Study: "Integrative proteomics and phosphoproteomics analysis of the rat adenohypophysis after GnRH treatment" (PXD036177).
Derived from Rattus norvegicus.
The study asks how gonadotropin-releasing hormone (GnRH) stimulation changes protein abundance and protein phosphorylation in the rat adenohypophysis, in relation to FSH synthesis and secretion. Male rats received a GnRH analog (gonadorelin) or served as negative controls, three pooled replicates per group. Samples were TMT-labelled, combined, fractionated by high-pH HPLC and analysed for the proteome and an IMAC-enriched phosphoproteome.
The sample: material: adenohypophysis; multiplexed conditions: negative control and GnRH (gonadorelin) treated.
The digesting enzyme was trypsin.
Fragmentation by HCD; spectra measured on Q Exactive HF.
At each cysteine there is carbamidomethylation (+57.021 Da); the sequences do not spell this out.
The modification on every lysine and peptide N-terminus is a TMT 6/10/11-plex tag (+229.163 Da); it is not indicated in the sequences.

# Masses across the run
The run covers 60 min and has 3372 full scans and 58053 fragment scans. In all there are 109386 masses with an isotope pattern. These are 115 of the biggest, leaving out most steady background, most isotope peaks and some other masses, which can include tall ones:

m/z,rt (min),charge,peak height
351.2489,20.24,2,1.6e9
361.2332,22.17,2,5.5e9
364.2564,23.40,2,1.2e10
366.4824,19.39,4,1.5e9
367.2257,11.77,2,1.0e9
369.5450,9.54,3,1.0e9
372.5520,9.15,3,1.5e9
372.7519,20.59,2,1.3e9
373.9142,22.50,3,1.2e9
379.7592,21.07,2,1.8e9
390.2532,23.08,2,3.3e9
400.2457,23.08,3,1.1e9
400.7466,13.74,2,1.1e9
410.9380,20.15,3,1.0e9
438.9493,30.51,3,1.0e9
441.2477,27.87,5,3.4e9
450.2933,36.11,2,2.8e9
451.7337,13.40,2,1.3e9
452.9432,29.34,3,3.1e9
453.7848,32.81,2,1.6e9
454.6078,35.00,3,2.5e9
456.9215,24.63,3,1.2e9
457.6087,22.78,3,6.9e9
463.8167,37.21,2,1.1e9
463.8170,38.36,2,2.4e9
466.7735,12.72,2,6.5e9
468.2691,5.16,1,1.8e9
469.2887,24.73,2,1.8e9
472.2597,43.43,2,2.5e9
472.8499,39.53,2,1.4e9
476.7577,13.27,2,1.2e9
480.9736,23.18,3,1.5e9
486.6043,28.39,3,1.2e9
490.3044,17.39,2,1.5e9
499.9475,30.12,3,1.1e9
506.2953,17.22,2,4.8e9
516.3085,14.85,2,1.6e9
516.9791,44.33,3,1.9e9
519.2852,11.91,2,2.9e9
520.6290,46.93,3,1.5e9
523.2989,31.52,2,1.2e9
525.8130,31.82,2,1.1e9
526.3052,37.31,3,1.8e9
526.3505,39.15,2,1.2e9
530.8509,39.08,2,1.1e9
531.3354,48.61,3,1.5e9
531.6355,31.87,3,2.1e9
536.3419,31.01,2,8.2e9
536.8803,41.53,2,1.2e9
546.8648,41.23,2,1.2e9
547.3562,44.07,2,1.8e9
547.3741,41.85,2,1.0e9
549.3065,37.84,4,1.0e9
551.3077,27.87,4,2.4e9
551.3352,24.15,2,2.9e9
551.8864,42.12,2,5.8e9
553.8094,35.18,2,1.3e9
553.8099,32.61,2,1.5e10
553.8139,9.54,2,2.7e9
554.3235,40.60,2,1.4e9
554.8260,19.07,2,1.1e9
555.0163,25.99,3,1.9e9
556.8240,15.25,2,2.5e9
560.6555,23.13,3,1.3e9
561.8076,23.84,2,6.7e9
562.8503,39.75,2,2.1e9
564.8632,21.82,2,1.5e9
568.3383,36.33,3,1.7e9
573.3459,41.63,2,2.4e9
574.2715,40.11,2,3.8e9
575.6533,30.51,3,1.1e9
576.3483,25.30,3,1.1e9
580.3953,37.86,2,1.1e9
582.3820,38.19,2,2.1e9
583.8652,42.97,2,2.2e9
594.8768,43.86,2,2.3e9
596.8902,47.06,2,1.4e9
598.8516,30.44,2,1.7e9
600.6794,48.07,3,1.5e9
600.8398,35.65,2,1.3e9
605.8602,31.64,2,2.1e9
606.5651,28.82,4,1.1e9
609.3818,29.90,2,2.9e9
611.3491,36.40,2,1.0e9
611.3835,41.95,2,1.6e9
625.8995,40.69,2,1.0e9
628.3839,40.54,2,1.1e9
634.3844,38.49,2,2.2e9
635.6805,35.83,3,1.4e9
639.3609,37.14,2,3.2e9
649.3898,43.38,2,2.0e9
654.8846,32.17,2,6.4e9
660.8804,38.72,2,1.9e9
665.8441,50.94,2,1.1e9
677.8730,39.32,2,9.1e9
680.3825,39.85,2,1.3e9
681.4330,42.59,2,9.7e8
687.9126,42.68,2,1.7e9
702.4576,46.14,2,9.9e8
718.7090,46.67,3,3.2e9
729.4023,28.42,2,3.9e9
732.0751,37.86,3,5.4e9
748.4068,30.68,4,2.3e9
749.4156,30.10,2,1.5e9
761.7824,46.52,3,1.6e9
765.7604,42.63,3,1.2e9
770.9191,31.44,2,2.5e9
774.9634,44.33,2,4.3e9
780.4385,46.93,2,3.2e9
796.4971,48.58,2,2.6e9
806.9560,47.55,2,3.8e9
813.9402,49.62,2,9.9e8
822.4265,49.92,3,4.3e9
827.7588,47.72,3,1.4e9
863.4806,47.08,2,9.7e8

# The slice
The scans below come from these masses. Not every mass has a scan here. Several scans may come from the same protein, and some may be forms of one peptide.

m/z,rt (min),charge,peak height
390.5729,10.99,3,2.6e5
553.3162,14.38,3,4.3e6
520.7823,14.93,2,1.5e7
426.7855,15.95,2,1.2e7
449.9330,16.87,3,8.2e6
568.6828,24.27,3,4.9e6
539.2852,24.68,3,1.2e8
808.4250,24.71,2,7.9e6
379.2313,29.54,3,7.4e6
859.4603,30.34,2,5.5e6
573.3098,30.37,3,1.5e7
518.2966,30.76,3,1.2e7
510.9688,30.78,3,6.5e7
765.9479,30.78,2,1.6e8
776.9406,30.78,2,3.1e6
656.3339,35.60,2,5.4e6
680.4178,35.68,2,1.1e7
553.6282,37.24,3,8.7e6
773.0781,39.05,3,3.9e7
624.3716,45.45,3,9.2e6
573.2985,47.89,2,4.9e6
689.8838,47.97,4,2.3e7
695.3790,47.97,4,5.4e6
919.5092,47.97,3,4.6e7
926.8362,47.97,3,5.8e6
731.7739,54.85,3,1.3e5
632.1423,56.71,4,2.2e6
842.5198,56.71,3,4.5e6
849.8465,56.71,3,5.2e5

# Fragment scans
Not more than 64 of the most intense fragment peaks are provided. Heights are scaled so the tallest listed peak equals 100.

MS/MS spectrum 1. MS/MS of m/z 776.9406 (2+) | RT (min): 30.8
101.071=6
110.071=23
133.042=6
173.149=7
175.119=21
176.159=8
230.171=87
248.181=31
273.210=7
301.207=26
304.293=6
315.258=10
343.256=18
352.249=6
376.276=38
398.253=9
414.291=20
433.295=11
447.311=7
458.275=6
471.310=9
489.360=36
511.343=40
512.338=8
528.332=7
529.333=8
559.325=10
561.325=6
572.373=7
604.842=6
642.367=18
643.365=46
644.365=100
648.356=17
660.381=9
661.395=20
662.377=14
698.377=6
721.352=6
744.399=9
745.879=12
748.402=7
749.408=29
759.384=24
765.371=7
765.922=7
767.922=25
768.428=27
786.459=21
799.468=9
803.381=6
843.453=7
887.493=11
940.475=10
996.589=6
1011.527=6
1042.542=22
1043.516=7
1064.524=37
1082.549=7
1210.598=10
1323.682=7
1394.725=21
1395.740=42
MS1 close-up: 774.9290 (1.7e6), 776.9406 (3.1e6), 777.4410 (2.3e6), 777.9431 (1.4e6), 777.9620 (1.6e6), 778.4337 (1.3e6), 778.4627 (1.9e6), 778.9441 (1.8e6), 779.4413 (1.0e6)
Annotation: 376.28: y1, 489.36: y2, 940.48: y6, 1011.53: y7, 1082.55: y8, 343.26: b1, 471.31: b2, 1064.52: b8, 315.26: a1, 767.92: parent-18^2, 768.43: parent-17^2, 101.07: immonium Q, 230.17: tag ion
Sequence: LQAANAEDIK + a sodium ion in place of a proton (+21.982 Da) (site open)
Certainty: 90%
From: Nucleobindin-1 (Nucb1, Q63083)

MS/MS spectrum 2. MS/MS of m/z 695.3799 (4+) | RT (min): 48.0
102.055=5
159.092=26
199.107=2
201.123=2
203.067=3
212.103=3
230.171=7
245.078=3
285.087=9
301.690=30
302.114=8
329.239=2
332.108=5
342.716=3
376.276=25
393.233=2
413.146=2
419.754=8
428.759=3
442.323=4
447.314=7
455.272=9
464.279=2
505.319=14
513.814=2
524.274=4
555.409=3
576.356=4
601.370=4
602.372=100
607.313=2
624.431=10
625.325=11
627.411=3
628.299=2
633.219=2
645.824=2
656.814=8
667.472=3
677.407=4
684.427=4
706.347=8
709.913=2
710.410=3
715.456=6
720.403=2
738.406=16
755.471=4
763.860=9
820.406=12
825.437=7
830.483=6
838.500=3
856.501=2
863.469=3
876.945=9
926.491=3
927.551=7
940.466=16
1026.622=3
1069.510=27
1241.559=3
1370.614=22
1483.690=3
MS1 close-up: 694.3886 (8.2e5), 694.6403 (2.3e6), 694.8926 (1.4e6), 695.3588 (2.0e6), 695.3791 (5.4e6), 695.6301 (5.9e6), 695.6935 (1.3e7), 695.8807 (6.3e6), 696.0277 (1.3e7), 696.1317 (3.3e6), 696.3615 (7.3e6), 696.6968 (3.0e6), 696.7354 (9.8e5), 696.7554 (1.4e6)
Annotation: 376.28: y1, 447.31: y2, 576.36: y3, 677.41: y4, 863.47: y6, 656.81: y10^2, 706.35: y11^2, 763.86: y12^2, 820.41: y13^2, 876.95: y14^2, 926.49: y15^2, 442.32: b2, 627.41: b4, 684.43: b5, 755.47: b6, 856.50: b7, 927.55: b8, 1026.62: b9, 838.50: b7-18, 102.06: immonium E, 230.17: tag ion
Sequence: LVGQGATAVLLDVPNSEGETEAK, carrying a sodium ion in place of a proton (+21.982 Da) at an undetermined site
Certainty: 90%
From: 3-hydroxyacyl-CoA dehydrogenase type-2 (Hsd17b10, O70351)

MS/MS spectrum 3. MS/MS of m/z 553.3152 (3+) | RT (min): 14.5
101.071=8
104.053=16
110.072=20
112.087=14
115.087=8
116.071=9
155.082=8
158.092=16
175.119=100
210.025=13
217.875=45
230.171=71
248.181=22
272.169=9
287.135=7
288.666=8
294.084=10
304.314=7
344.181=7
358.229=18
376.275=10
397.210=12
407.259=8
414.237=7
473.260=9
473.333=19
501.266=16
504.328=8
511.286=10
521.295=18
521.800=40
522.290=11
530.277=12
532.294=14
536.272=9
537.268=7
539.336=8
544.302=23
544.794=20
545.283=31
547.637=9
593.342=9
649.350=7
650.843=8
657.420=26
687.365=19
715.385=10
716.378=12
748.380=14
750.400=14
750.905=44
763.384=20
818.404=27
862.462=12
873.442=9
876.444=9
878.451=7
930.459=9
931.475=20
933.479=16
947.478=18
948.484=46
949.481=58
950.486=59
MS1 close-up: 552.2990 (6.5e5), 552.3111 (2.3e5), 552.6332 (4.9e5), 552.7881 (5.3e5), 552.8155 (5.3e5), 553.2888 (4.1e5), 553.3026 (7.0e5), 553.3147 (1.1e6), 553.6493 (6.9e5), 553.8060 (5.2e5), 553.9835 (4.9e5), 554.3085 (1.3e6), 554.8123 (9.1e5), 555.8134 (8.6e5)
Annotation: 376.28: y1, 473.33: y2, 657.42: y4, 407.26: y5^2, 593.34: y9^2, 473.26: b2, 530.28: b3, 716.38: b5, 501.27: b7^2, 272.17: y3-17^2, 649.35: y10-17^2, 547.64: parent-17^3, 112.09: immonium R-17, 230.17: tag ion
Sequence: NEGVSERPSPK
Certainty: 90%
From: MICAL-like protein 2 (Micall2, D3ZEN0)

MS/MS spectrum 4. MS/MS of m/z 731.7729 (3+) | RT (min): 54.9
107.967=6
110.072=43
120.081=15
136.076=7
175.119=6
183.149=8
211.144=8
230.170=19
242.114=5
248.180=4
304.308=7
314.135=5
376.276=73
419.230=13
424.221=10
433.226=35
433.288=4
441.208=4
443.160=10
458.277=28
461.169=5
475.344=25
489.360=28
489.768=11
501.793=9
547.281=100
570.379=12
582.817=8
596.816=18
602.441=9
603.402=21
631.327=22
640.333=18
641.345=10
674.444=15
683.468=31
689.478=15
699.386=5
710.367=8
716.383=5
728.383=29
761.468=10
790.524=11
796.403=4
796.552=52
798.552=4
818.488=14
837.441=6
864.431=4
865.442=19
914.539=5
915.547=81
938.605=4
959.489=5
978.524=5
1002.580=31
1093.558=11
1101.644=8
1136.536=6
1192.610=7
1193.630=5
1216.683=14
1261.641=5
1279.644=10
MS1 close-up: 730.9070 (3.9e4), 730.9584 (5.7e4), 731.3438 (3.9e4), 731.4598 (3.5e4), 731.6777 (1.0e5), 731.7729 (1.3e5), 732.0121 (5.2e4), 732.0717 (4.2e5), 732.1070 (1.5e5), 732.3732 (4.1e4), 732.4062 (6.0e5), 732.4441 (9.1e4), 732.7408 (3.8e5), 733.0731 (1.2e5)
Annotation: 376.28: y1, 489.36: y2, 602.44: y3, 689.48: y4, 790.52: y5, 699.39: y10^2, 570.38: b3, 683.47: b4, 796.55: b5, 314.14: int PES, 461.17: int PESM[Oxidation], 120.08: immonium F, 230.17: tag ion
Sequence: VLQIIPESM[Oxidation]FTSLLK
Certainty: 99%
From: WASH complex subunit 5 (Washc5, A0A8I6AFP0)
Likely interfering peptide: TYFSHIDVSPGSAQVK (3+, m/z 732.07): 475.34: y2, 603.40: y3, 674.44: y4, 728.38: b4, 761.47: y5, 865.44: b5, 915.55: y7, 978.52: b6, 1002.58: y8, 1093.56: b7, 1101.64: y9

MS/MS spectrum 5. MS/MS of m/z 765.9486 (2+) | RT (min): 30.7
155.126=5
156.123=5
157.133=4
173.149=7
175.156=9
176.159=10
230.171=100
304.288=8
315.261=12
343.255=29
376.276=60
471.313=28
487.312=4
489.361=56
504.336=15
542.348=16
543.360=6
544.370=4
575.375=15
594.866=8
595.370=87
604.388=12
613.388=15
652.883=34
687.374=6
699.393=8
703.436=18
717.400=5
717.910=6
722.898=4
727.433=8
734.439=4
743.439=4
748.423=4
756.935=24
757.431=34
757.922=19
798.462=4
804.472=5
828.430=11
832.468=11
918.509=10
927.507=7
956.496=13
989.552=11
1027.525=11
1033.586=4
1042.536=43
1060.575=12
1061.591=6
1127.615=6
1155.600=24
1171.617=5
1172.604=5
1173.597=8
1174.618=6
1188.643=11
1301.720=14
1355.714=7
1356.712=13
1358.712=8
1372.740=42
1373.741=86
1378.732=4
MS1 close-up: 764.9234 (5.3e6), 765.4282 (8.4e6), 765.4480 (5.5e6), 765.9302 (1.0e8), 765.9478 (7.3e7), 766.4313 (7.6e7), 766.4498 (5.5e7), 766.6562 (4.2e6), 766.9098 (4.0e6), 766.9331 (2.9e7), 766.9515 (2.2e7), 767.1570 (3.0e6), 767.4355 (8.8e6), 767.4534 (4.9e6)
Against scan 1, the neutral mass is about 21.98 Da lighter. The peaks in common include that scan's b1, b2, y1 and y2. Moved by the same mass: that scan's b8 to 1042.54, y6 to 918.51, y7 to 989.55, y8 to 1060.58.
Annotation: 376.28: y1, 489.36: y2, 604.39: y3, 804.47: y5, 918.51: y6, 989.55: y7, 1060.58: y8, 1188.64: y9, 343.26: b1, 471.31: b2, 542.35: b3, 613.39: b4, 727.43: b5, 798.46: b6, 927.51: b7, 1042.54: b8, 1171.62: y9-17, 315.26: a1, 757.43: parent-17^2, 230.17: tag ion
Sequence: LQAANAEDIK
Certainty: 99%
From: Nucleobindin-1 (Nucb1, Q63083)

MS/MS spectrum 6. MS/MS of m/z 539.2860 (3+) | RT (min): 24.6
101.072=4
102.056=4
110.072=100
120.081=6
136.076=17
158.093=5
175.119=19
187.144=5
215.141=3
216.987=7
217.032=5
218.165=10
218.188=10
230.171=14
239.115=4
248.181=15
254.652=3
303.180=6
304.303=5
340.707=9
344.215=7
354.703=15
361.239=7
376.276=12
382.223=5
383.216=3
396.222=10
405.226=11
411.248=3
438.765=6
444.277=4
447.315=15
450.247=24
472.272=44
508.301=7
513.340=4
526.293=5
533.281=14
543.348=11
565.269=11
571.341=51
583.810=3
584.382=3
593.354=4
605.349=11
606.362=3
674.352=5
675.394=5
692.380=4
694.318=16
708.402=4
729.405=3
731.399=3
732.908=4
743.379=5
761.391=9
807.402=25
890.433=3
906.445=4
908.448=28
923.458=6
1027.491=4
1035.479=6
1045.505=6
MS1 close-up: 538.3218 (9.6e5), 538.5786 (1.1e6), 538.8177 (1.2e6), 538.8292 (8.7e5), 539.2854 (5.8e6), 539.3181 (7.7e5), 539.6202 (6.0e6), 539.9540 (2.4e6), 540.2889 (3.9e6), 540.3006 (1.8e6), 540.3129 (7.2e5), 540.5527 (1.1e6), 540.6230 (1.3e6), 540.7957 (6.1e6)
Annotation: 175.12: y1, 303.18: y2, 450.25: y3, 565.27: y4, 694.32: y5, 807.40: y6, 908.45: y7, 1045.51: y8, 344.22: b1, 472.27: b2, 571.34: b3, 708.40: b4, 354.70: b4^2, 405.23: b5^2, 526.29: b7^2, 583.81: b8^2, 158.09: y1-17, 890.43: y7-18, 1027.49: y8-18, 396.22: b5-18^2, 444.28: a2, 543.35: a3, 533.28: parent-18^3, 187.14: int TL-28, 215.14: int TL, 239.12: int HT, 101.07: immonium Q, 102.06: immonium E, 110.07: immonium H, 120.08: immonium F, 230.17: tag ion
Sequence: NQVHTLEDFQR
Certainty: 99%
From: 3-hydroxyacyl-CoA dehydrogenase type-2 (Hsd17b10, O70351)

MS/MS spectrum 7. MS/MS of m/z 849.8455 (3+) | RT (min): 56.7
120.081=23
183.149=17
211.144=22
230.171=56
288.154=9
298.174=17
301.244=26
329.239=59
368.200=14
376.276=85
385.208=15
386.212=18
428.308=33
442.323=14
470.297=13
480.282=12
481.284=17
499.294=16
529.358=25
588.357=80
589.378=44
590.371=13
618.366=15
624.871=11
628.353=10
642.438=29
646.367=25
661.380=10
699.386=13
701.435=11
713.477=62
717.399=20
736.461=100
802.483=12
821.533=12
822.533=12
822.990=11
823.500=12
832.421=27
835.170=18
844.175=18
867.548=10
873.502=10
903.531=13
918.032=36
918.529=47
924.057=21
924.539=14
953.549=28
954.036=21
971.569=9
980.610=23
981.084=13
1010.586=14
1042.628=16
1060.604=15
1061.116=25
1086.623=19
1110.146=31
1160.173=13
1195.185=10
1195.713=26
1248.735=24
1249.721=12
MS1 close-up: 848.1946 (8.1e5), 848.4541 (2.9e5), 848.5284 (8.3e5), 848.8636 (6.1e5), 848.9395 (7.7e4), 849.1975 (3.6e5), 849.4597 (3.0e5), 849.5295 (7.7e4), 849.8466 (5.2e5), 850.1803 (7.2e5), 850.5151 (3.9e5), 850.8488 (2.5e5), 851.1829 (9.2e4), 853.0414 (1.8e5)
Annotation: -
Sequence: no peptide assigned

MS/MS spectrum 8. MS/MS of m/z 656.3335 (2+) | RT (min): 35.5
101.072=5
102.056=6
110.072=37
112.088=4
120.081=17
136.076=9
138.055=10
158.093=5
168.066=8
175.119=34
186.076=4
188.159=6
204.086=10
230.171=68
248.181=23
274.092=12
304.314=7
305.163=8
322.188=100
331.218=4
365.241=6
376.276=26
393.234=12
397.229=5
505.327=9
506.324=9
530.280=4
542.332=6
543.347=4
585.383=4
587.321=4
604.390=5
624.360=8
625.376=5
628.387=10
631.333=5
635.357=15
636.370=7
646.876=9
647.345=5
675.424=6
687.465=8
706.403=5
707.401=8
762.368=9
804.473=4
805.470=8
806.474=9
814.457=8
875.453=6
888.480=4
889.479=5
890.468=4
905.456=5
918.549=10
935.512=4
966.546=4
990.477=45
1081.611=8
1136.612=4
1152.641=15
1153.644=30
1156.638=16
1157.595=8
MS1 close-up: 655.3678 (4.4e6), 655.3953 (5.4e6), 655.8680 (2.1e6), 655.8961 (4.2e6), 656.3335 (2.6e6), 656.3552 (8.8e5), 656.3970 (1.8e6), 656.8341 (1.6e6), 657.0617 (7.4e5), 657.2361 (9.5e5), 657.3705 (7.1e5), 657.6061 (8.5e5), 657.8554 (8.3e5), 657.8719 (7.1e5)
Annotation: 175.12: y1, 322.19: y2, 530.28: b3, 631.33: b4, 762.37: b5, 875.45: b6, 990.48: b7, 158.09: y1-17, 305.16: y2-17, 102.06: immonium E, 112.09: immonium R-17, 120.08: immonium F, 230.17: tag ion
Sequence: GNETMLDFR
Certainty: 80%
Other possibilities: other (20%)
From: Transcription initiation factor TFIID subunit 5 (Taf5, A6JHP4), if the peptide is right

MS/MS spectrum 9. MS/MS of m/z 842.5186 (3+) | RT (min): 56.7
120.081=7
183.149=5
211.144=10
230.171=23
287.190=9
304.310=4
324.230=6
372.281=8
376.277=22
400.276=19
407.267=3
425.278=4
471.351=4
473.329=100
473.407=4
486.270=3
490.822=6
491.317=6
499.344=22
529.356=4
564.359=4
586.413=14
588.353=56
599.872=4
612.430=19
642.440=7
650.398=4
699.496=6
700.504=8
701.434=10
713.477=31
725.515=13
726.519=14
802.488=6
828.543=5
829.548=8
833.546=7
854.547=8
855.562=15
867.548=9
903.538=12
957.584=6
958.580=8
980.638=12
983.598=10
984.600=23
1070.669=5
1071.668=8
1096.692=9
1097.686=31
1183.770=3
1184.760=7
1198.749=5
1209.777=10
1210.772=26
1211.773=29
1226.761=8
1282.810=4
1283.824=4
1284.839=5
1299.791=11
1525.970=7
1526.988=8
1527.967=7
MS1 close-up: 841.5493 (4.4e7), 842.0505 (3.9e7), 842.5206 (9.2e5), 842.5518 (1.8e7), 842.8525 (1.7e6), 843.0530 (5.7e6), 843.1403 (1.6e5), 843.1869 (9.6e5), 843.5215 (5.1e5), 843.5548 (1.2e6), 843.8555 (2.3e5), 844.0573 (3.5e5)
Annotation: 376.28: y1, 588.35: y3, 701.43: y4, 802.49: y5, 903.54: y6, 1226.76: y9, 529.36: b3, 642.44: b4, 713.48: b5, 867.55: b7, 980.64: b8, 1198.75: b10, 1299.79: b11, 324.23: int PLL, 425.28: int TPLL, 486.27: int PGLFA, 120.08: immonium F, 230.17: tag ion
Sequence: VVTIAPGLFATPLLTTLPDK
Certainty: 98%
From: 3-hydroxyacyl-CoA dehydrogenase type-2 (Hsd17b10, O70351)

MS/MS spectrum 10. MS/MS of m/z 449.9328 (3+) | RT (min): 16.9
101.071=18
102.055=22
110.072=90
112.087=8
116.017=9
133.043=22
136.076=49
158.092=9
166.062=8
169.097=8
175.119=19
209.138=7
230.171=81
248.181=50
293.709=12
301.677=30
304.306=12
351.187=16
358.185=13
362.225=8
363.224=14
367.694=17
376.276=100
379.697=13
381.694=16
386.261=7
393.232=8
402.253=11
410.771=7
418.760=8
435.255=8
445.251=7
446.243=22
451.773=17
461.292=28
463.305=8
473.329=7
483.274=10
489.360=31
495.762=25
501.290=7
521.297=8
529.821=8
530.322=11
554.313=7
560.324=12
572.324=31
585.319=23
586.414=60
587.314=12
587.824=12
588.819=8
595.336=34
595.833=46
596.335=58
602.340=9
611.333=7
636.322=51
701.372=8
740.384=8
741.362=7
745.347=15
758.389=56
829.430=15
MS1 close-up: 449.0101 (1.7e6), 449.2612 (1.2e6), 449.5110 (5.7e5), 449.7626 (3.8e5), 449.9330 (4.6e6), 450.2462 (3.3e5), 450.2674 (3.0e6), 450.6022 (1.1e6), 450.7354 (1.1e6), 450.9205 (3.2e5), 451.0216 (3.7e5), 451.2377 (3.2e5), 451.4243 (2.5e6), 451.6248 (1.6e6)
Annotation: 376.28: y1, 489.36: y2, 586.41: y3, 293.71: y3^2, 451.77: y5^2, 446.24: b2, 602.34: b3, 301.68: b3^2, 381.69: b4^2, 585.32: b3-17, 745.35: b4-17, 112.09: immonium R-17, 133.04: immonium C(cam), 230.17: tag ion
Sequence: TDRCPLK
Certainty: 99%
From: Mitochondrial ribosomal protein S35 (Mrps35, A0ABK0LF84)

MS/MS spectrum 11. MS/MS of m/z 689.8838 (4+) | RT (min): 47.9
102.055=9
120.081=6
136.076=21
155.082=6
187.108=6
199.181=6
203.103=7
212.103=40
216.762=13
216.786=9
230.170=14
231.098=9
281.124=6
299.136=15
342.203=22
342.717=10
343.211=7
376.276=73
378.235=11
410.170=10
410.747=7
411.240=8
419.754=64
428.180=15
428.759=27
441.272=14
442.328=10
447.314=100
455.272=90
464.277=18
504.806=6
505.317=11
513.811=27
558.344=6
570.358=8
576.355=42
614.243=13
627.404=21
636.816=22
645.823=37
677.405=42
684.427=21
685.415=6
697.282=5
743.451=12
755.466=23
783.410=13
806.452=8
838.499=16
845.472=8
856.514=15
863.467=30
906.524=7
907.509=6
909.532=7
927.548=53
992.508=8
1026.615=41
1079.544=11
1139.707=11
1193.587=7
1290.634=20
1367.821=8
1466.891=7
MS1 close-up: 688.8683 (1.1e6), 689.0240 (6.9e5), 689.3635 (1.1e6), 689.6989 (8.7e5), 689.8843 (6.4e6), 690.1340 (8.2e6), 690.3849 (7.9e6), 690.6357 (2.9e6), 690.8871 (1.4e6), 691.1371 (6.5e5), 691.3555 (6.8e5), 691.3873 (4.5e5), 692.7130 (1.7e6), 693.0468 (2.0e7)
Compared with scan 2, the neutral mass is about 21.98 Da lighter. The peaks in common include scan 2's b7, b8, b9, y1, y2, y3, y4 and y6. Shifted by that mass, divided by the ion's charge: scan 2's y10^2 to 645.82.
Annotation: 376.28: y1, 447.31: y2, 576.36: y3, 677.41: y4, 806.45: y5, 863.47: y6, 992.51: y7, 1079.54: y8, 1193.59: y9, 1290.63: y10, 645.82: y10^2, 442.33: b2, 627.40: b4, 684.43: b5, 755.47: b6, 856.51: b7, 927.55: b8, 1026.62: b9, 1139.71: b10, 1367.82: b12, 1466.89: b13, 558.34: y3-18, 845.47: y6-18, 636.82: y10-18^2, 838.50: b7-18, 909.53: b8-18, 203.10: int ET-28, 212.10: int PN, 231.10: int ET, 281.12: int PNS-18, 299.14: int PNS, 342.20: int LLD, 428.18: int PNSE, 441.27: int VLLD, 614.24: int PNSEGE, 102.06: immonium E, 230.17: tag ion
Sequence: LVGQGATAVLLDVPNSEGETEAK
Certainty: 99%
From: 3-hydroxyacyl-CoA dehydrogenase type-2 (Hsd17b10, O70351)

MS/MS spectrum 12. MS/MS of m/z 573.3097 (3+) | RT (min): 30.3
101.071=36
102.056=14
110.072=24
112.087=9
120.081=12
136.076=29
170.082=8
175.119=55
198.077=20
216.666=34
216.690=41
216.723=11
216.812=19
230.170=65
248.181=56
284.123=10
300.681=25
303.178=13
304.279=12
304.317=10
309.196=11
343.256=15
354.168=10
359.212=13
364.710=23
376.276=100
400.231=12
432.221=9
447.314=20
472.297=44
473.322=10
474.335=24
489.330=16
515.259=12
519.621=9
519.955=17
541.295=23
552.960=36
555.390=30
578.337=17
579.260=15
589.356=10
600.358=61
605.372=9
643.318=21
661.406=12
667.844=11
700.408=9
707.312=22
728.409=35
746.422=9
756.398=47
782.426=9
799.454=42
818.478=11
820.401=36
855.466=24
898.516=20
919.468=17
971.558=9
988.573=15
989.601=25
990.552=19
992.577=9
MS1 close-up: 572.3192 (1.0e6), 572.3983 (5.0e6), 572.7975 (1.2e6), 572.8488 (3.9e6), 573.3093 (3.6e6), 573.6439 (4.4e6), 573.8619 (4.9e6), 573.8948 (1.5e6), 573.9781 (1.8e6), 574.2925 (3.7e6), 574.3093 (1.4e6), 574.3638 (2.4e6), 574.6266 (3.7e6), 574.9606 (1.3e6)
Annotation: 175.12: y1, 303.18: y2, 432.22: y3, 579.26: y4, 707.31: y5, 820.40: y6, 919.47: y7, 359.21: b1, 472.30: b2, 600.36: b3, 728.41: b4, 799.45: b5, 898.52: b6, 515.26: y4-64, 643.32: y5-64, 756.40: y6-64, 855.47: y7-64, 782.43: b5-17, 101.07: immonium Q, 102.06: immonium E, 112.09: immonium R-17, 230.17: tag ion
Sequence: ELQQAVLQM[Oxidation]EQR
Certainty: 99%
From: Nucleobindin-1 (Nucb1, Q63083)

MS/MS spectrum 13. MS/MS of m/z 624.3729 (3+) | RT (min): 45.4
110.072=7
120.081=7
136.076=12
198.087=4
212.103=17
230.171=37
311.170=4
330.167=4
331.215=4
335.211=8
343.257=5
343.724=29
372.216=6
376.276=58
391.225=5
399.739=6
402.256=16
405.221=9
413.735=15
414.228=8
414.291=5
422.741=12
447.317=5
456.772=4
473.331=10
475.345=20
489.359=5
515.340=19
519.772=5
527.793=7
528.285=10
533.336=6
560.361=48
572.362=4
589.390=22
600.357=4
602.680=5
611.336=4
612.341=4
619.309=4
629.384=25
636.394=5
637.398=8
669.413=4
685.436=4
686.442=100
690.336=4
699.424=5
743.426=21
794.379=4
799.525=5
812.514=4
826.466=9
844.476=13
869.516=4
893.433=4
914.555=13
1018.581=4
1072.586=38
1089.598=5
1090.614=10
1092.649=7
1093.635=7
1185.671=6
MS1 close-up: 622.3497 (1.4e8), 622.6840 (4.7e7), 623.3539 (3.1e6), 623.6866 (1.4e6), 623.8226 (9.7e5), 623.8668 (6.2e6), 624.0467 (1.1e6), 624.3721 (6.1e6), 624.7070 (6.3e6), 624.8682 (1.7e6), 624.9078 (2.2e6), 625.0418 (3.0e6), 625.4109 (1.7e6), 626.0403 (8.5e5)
Annotation: 376.28: y1, 475.35: y2, 589.39: y3, 686.44: y4, 343.72: y4^2, 799.53: y5, 914.56: y6, 331.22: b1, 402.26: b2, 515.34: b3, 629.38: b4, 743.43: b5, 844.48: b6, 1072.59: b8, 1185.67: b9, 572.36: y3-17, 669.41: y4-17, 335.21: y4-17^2, 826.47: b6-18, 212.10: int PN, 311.17: int PNV, 330.17: int TLD, 230.17: tag ion
Sequence: TALNNTLDLPNVK
Certainty: 99%
From: WASH complex subunit 5 (Washc5, A0A8I6AFP0)

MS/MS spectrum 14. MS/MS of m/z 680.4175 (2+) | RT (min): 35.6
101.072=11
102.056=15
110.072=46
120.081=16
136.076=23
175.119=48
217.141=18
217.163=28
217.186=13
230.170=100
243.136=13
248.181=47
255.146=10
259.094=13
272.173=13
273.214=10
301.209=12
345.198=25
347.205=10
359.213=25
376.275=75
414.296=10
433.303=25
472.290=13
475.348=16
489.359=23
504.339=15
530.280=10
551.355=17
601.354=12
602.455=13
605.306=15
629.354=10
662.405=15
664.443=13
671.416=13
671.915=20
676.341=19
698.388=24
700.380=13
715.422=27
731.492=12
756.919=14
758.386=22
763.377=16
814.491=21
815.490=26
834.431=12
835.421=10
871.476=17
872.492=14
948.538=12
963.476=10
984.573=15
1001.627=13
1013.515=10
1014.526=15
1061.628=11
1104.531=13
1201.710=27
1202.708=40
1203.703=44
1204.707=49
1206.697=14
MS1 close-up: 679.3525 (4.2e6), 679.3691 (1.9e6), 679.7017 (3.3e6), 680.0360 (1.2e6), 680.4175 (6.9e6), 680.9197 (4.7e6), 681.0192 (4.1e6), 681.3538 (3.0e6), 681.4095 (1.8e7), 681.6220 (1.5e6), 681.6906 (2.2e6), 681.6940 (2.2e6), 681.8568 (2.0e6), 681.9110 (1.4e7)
Annotation: 376.28: y1, 489.36: y2, 602.46: y3, 731.49: y4, 1001.63: y7, 359.21: b1, 530.28: b3, 629.35: b4, 758.39: b5, 871.48: b6, 984.57: b7, 601.35: a4, 671.42: parent-18^2, 671.92: parent-17^2, 102.06: immonium E, 230.17: tag ion
Sequence: EGNVELLK
Certainty: 98%
From: Mitochondrial ribosomal protein S35 (Mrps35, A0ABK0LF84)

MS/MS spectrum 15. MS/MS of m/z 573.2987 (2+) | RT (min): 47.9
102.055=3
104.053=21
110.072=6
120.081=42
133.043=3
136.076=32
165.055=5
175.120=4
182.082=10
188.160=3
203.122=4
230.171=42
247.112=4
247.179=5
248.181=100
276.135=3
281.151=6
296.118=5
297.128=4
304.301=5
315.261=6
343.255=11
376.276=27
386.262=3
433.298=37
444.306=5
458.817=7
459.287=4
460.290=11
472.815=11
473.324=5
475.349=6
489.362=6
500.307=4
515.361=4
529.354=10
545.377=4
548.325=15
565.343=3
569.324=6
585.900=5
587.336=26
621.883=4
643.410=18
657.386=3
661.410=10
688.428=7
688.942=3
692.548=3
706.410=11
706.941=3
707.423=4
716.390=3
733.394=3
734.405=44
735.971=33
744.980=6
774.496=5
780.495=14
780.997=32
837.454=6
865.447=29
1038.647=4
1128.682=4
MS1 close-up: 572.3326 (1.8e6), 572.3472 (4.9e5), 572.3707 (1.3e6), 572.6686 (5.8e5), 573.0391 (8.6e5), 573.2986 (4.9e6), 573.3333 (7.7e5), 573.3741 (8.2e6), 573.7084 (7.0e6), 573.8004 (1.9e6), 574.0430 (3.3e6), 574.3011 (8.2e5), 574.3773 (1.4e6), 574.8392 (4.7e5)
Annotation: 182.08: y1, 281.15: y2, 386.26: b2, 500.31: b3, 587.34: b4, 734.41: b5, 865.45: b6, 569.32: b4-18, 716.39: b5-18, 706.41: a5, 837.45: a6, 104.05: immonium M, 120.08: immonium F, 136.08: immonium Y, 230.17: tag ion
Sequence: GVNSFMVY
Certainty: 99%
From: Dihydropyrimidinase-related protein 3 (Dpysl3, Q62952)

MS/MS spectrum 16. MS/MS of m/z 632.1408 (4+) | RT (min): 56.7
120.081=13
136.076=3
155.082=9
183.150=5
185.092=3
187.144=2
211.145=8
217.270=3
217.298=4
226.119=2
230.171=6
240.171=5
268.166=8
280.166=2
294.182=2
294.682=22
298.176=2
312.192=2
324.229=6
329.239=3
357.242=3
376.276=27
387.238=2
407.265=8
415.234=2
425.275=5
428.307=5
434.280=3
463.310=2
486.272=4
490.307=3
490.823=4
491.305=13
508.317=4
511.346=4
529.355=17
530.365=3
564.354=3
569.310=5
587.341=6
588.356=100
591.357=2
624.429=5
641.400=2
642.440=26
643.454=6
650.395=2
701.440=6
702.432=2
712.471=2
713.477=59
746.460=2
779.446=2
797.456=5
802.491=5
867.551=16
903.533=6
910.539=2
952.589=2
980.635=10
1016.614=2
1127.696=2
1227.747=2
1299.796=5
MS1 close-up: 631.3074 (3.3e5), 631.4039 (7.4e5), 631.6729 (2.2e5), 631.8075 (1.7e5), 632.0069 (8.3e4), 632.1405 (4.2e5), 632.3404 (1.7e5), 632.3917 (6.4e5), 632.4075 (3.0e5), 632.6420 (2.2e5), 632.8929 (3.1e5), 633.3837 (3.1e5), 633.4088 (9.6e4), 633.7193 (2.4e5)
Same neutral mass as scan 9, at another charge and at about the same time. The peaks in common include scan 9's b7, b8, b11, y1, y3, y4, y5 and y6.
Annotation: 376.28: y1, 491.31: y2, 588.36: y3, 294.68: y3^2, 701.44: y4, 802.49: y5, 903.53: y6, 1016.61: y7, 329.24: b1, 428.31: b2, 529.36: b3, 642.44: b4, 713.48: b5, 867.55: b7, 980.64: b8, 1127.70: b9, 1299.80: b11, 511.35: b3-18, 624.43: b4-18, 155.08: int PG, 183.15: int PL-28, 211.15: int PL, 226.12: int APG, 268.17: int PGL, 294.18: int TPL-18, 312.19: int TPL, 324.23: int PLL, 415.23: int PGLF, 425.28: int TPLL, 486.27: int PGLFA, 120.08: immonium F, 230.17: tag ion
Sequence: VVTIAPGLFATPLLTTLPDK
Certainty: 99%
From: 3-hydroxyacyl-CoA dehydrogenase type-2 (Hsd17b10, O70351)

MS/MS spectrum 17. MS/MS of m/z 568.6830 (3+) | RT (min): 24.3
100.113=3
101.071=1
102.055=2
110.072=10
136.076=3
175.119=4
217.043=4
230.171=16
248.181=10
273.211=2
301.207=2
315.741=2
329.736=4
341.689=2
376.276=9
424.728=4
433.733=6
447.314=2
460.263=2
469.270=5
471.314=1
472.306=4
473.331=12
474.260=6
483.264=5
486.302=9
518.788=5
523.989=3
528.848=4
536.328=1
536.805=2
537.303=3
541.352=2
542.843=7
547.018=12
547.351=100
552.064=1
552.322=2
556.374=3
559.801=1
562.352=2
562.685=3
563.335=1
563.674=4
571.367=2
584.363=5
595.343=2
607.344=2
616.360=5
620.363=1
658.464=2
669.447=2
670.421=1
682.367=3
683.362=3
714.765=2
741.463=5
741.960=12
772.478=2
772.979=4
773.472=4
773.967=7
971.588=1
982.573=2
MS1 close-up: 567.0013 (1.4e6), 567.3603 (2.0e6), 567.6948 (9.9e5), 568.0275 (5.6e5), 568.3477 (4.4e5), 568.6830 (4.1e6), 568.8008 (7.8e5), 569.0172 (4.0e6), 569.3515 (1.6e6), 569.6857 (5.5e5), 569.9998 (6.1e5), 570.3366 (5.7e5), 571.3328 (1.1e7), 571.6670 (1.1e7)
Annotation: 376.28: y1, 473.33: y2, 620.36: y3, 301.21: b1, 658.46: b2, 329.74: b2^2, 971.59: b5, 486.30: b5^2, 542.84: b6^2, 616.36: b7^2, 669.45: y4-64, 982.57: y7-64, 273.21: a1, 547.35: parent-64^3, 562.69: parent-18^3, 102.06: immonium E, 230.17: tag ion
Sequence: AKPSELM[Oxidation]PK
Certainty: 99%
From: WASH complex subunit 5 (Washc5, A0A8I6AFP0)

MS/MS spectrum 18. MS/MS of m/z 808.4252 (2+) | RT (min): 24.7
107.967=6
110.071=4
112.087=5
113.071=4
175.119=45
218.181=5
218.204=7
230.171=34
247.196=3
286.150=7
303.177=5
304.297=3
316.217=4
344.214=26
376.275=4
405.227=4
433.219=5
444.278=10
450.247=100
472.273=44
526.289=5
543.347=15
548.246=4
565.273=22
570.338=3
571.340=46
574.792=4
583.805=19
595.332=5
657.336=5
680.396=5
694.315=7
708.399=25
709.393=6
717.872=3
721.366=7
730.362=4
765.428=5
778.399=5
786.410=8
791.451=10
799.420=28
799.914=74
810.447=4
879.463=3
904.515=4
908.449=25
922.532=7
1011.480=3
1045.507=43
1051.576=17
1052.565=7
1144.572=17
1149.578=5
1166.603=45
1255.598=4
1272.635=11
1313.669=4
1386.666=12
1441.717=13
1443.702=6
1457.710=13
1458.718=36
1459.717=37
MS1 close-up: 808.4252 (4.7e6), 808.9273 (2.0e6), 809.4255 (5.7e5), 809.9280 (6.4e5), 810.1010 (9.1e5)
The same neutral mass as scan 6, in a different charge state and at about the same time. The peaks in common include that scan's b8^2, y1, y2, y3, y4, y5, y7 and y8.
Annotation: 175.12: y1, 303.18: y2, 450.25: y3, 565.27: y4, 694.32: y5, 908.45: y7, 1045.51: y8, 1144.57: y9, 1272.64: y10, 344.21: b1, 472.27: b2, 571.34: b3, 708.40: b4, 405.23: b5^2, 922.53: b6, 1051.58: b7, 526.29: b7^2, 1166.60: b8, 583.81: b8^2, 1313.67: b9, 657.34: b9^2, 1441.72: b10, 721.37: b10^2, 286.15: y2-17, 433.22: y3-17, 548.25: y4-17, 1255.60: y10-17, 904.52: b6-18, 1149.58: b8-17, 316.22: a1, 444.28: a2, 543.35: a3, 799.42: parent-18^2, 799.91: parent-17^2, 110.07: immonium H, 112.09: immonium R-17, 230.17: tag ion
Sequence: NQVHTLEDFQR
Certainty: 99%
From: 3-hydroxyacyl-CoA dehydrogenase type-2 (Hsd17b10, O70351)

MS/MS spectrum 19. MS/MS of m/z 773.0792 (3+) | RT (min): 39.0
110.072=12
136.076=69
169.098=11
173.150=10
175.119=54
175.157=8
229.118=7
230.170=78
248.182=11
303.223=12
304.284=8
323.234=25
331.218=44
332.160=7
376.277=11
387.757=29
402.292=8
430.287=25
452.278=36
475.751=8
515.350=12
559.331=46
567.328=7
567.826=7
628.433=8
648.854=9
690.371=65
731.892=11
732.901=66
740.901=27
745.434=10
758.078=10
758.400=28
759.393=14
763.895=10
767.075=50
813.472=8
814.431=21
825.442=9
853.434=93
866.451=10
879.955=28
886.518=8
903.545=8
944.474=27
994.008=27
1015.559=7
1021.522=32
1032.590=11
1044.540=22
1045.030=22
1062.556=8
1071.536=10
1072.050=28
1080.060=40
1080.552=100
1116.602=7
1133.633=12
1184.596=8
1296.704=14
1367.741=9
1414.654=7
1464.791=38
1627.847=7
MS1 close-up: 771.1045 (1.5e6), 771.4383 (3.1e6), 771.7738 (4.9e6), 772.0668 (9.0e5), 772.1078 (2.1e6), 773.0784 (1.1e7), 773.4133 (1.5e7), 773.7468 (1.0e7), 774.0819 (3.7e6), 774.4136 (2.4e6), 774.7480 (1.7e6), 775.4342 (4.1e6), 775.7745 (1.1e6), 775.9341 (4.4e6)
Annotation: 175.12: y1, 323.23: y3^2, 387.76: y4^2, 903.55: y5, 452.28: y5^2, 1032.59: y6, 1133.63: y7, 567.33: y7^2, 1296.70: y8, 648.85: y8^2, 1367.74: y9, 1464.79: y10, 732.90: y10^2, 1627.85: y11, 814.43: y11^2, 879.96: y12^2, 944.47: y13^2, 994.01: y14^2, 331.22: b1, 430.29: b2, 559.33: b3, 690.37: b4, 853.43: b5, 1021.52: b7, 1184.60: b8, 1072.05: b14^2, 515.35: y2-17, 628.43: y3-17, 886.52: y5-17, 1015.56: y6-17, 1116.60: y7-17, 303.22: a1, 402.29: a2, 825.44: a5, 767.08: parent-18^3, 169.10: int PA, 229.12: int VE, 332.16: int YPA, 136.08: immonium Y, 230.17: tag ion, 567.83: y7^2 13C
Sequence: TVEMYPAYTEEELKR
Certainty: 99%
From: Nucleobindin-1 (Nucb1, Q63083)

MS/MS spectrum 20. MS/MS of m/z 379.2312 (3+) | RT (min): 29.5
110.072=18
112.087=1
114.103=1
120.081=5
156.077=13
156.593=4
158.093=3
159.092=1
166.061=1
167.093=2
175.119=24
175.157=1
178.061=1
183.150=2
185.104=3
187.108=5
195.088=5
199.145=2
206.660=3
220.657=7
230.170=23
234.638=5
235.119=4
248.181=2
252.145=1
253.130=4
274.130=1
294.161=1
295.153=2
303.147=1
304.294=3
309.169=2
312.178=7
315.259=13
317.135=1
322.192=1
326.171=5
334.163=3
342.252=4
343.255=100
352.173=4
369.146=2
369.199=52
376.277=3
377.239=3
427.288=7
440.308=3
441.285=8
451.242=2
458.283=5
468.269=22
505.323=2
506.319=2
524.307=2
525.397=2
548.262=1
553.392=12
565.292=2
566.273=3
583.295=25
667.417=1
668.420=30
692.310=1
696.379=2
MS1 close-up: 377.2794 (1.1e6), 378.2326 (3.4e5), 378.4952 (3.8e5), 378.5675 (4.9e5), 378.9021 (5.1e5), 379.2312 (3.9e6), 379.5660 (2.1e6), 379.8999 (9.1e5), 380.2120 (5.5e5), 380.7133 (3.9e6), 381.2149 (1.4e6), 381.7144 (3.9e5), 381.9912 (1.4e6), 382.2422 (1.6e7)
Annotation: 175.12: y1, 312.18: y2, 156.59: y2^2, 369.20: y3, 185.10: y3^2, 468.27: y4, 234.64: y4^2, 583.30: y5, 696.38: y6, 343.26: b1, 440.31: b2, 553.39: b3, 668.42: b4, 158.09: y1-17, 295.15: y2-17, 352.17: y3-17, 451.24: y4-17, 566.27: y5-17, 315.26: a1, 525.40: a3, 167.09: int GH-28, 195.09: int GH, 326.17: int PLD, 110.07: immonium H, 112.09: immonium R-17, 230.17: tag ion
Sequence: IPLDVGHR
Certainty: 99%
From: Glycerophosphocholine phosphodiesterase GPCPD1 (Gpcpd1, Q80VJ4)

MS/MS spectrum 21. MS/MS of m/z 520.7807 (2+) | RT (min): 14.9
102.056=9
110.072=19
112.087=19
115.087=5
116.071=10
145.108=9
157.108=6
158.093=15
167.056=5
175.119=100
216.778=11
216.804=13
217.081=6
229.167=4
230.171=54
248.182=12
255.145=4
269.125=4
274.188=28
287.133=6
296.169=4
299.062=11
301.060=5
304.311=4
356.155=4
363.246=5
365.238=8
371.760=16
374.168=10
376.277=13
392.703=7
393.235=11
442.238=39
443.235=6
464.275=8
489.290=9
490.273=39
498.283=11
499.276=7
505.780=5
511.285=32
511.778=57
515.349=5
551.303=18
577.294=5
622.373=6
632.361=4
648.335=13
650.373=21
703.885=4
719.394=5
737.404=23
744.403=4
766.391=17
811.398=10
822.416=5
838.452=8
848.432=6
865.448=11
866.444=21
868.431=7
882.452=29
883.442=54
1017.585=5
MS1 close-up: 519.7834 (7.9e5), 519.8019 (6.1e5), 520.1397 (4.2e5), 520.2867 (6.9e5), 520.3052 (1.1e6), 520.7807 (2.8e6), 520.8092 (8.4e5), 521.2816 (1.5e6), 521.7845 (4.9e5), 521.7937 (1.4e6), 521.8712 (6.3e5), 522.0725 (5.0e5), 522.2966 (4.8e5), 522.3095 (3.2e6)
Annotation: 175.12: y1, 577.29: y5, 648.34: y6, 393.24: b1, 464.28: b2, 551.30: b3, 650.37: b4, 737.40: b5, 866.44: b6, 157.11: y1-18, 158.09: y1-17, 287.13: y2-17, 374.17: y3-17, 632.36: b4-18, 719.39: b5-18, 848.43: b6-18, 365.24: a1, 622.37: a4, 838.45: a6, 511.78: parent-18^2, 102.06: immonium E, 112.09: immonium R-17, 230.17: tag ion
Sequence: YASVSER
Certainty: 90%
From: WASH complex subunit 5 (Washc5, A0A8I6AFP0)

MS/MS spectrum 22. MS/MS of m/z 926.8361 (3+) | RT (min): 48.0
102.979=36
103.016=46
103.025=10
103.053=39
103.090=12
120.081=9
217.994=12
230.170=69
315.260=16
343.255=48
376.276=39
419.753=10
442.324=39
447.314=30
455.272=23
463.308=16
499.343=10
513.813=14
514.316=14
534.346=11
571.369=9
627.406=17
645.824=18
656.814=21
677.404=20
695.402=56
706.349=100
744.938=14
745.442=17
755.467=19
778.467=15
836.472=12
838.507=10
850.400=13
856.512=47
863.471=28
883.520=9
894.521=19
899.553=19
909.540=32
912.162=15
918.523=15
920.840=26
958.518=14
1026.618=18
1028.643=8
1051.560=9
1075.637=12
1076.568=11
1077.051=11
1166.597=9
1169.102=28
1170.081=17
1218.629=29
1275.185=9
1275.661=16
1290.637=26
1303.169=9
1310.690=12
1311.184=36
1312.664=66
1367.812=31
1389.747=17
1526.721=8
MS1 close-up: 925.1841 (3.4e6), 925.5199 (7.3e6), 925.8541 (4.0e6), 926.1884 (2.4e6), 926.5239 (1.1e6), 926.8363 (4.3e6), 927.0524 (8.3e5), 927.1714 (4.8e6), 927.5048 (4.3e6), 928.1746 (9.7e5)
Annotation: -
Sequence: no confident match

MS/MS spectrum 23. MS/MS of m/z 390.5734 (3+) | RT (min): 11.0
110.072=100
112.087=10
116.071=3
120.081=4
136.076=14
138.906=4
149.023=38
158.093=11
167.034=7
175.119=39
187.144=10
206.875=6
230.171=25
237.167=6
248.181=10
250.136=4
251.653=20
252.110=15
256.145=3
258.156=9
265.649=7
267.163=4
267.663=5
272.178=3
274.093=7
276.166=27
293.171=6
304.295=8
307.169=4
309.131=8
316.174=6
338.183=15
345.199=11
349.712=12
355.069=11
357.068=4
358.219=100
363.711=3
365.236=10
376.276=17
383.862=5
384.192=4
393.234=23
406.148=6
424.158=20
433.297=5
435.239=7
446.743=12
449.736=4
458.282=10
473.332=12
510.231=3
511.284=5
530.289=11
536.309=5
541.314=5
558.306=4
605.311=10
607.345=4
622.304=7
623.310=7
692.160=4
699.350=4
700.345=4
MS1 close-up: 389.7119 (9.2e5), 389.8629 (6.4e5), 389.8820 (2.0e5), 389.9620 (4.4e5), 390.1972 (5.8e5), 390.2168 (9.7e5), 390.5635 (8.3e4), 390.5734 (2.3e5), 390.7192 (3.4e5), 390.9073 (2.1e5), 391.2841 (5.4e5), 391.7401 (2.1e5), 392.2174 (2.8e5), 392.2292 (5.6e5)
Annotation: 376.28: y1, 473.33: y2, 237.17: y2^2, 511.28: b3, 256.15: b3^2, 110.07: immonium H, 230.17: tag ion
Sequence: SHGVSPK
Certainty: 70%
Other possibilities: other (30%)
From: Acyl-coenzyme A thioesterase 1 (Acot1, O88267), if the peptide is right

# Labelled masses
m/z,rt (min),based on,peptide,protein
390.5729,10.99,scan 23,SHGVSPK (uncertain),"Acot1, if the peptide is right"
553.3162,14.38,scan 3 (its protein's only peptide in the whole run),NEGVSERPSPK,Micall2 (rests on one peptide)
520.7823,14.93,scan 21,YASVSER,Washc5
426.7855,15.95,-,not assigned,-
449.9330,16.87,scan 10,TDRCPLK,Mrps35
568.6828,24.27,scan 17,AKPSELM[Oxidation]PK,Washc5
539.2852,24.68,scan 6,NQVHTLEDFQR,Hsd17b10
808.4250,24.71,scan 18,NQVHTLEDFQR,Hsd17b10
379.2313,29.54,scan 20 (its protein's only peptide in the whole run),IPLDVGHR,Gpcpd1 (rests on one peptide)
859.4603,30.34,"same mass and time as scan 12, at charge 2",ELQQAVLQM[Oxidation]EQR,Nucb1
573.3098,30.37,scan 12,ELQQAVLQM[Oxidation]EQR,Nucb1
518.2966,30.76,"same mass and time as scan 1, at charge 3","LQAANAEDIK plus a sodium ion in place of a proton (+21.982 Da), site not determined",Nucb1
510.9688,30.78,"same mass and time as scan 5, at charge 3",LQAANAEDIK,Nucb1
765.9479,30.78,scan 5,LQAANAEDIK,Nucb1
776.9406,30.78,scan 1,"LQAANAEDIK and a sodium ion in place of a proton (+21.982 Da), position not fixed by the fragments",Nucb1
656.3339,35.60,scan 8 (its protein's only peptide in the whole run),GNETMLDFR (uncertain),"Taf5, if the peptide is right (rests on one peptide)"
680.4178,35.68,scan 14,EGNVELLK,Mrps35
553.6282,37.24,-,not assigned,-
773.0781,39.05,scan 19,TVEMYPAYTEEELKR,Nucb1
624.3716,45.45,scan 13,TALNNTLDLPNVK,Washc5
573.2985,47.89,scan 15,GVNSFMVY,Dpysl3
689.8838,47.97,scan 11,LVGQGATAVLLDVPNSEGETEAK,Hsd17b10
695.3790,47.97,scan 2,"LVGQGATAVLLDVPNSEGETEAK plus a sodium ion in place of a proton (+21.982 Da), site not determined",Hsd17b10
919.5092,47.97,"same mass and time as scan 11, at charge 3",LVGQGATAVLLDVPNSEGETEAK,Hsd17b10
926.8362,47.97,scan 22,not assigned,-
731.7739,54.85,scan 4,VLQIIPESM[Oxidation]FTSLLK,Washc5
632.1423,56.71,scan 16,VVTIAPGLFATPLLTTLPDK,Hsd17b10
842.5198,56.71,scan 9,VVTIAPGLFATPLLTTLPDK,Hsd17b10
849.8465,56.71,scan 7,not assigned,-

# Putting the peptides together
- Scans 1, 5, 12 and 19: 3 peptides of Nucleobindin-1 (Nucb1, Q63083). These scans cover residues 71-80, 334-348 and 387-398 of its 459 residues.
- Scans 2, 6, 9, 11, 16 and 18: 3 peptides of 3-hydroxyacyl-CoA dehydrogenase type-2 (Hsd17b10, O70351). These scans cover residues 30-52, 106-116 and 193-212 of its 261 residues.
- Scans 4, 13, 17 and 21: 4 peptides of WASH complex subunit 5 (Washc5, A0A8I6AFP0). These scans cover residues 312-324, 330-336, 626-640 and 732-740 of its 1161 residues.
- Scans 10 and 14: 2 peptides of Mitochondrial ribosomal protein S35 (Mrps35, A0ABK0LF84). These scans cover residues 97-104 and 206-212 of its 351 residues.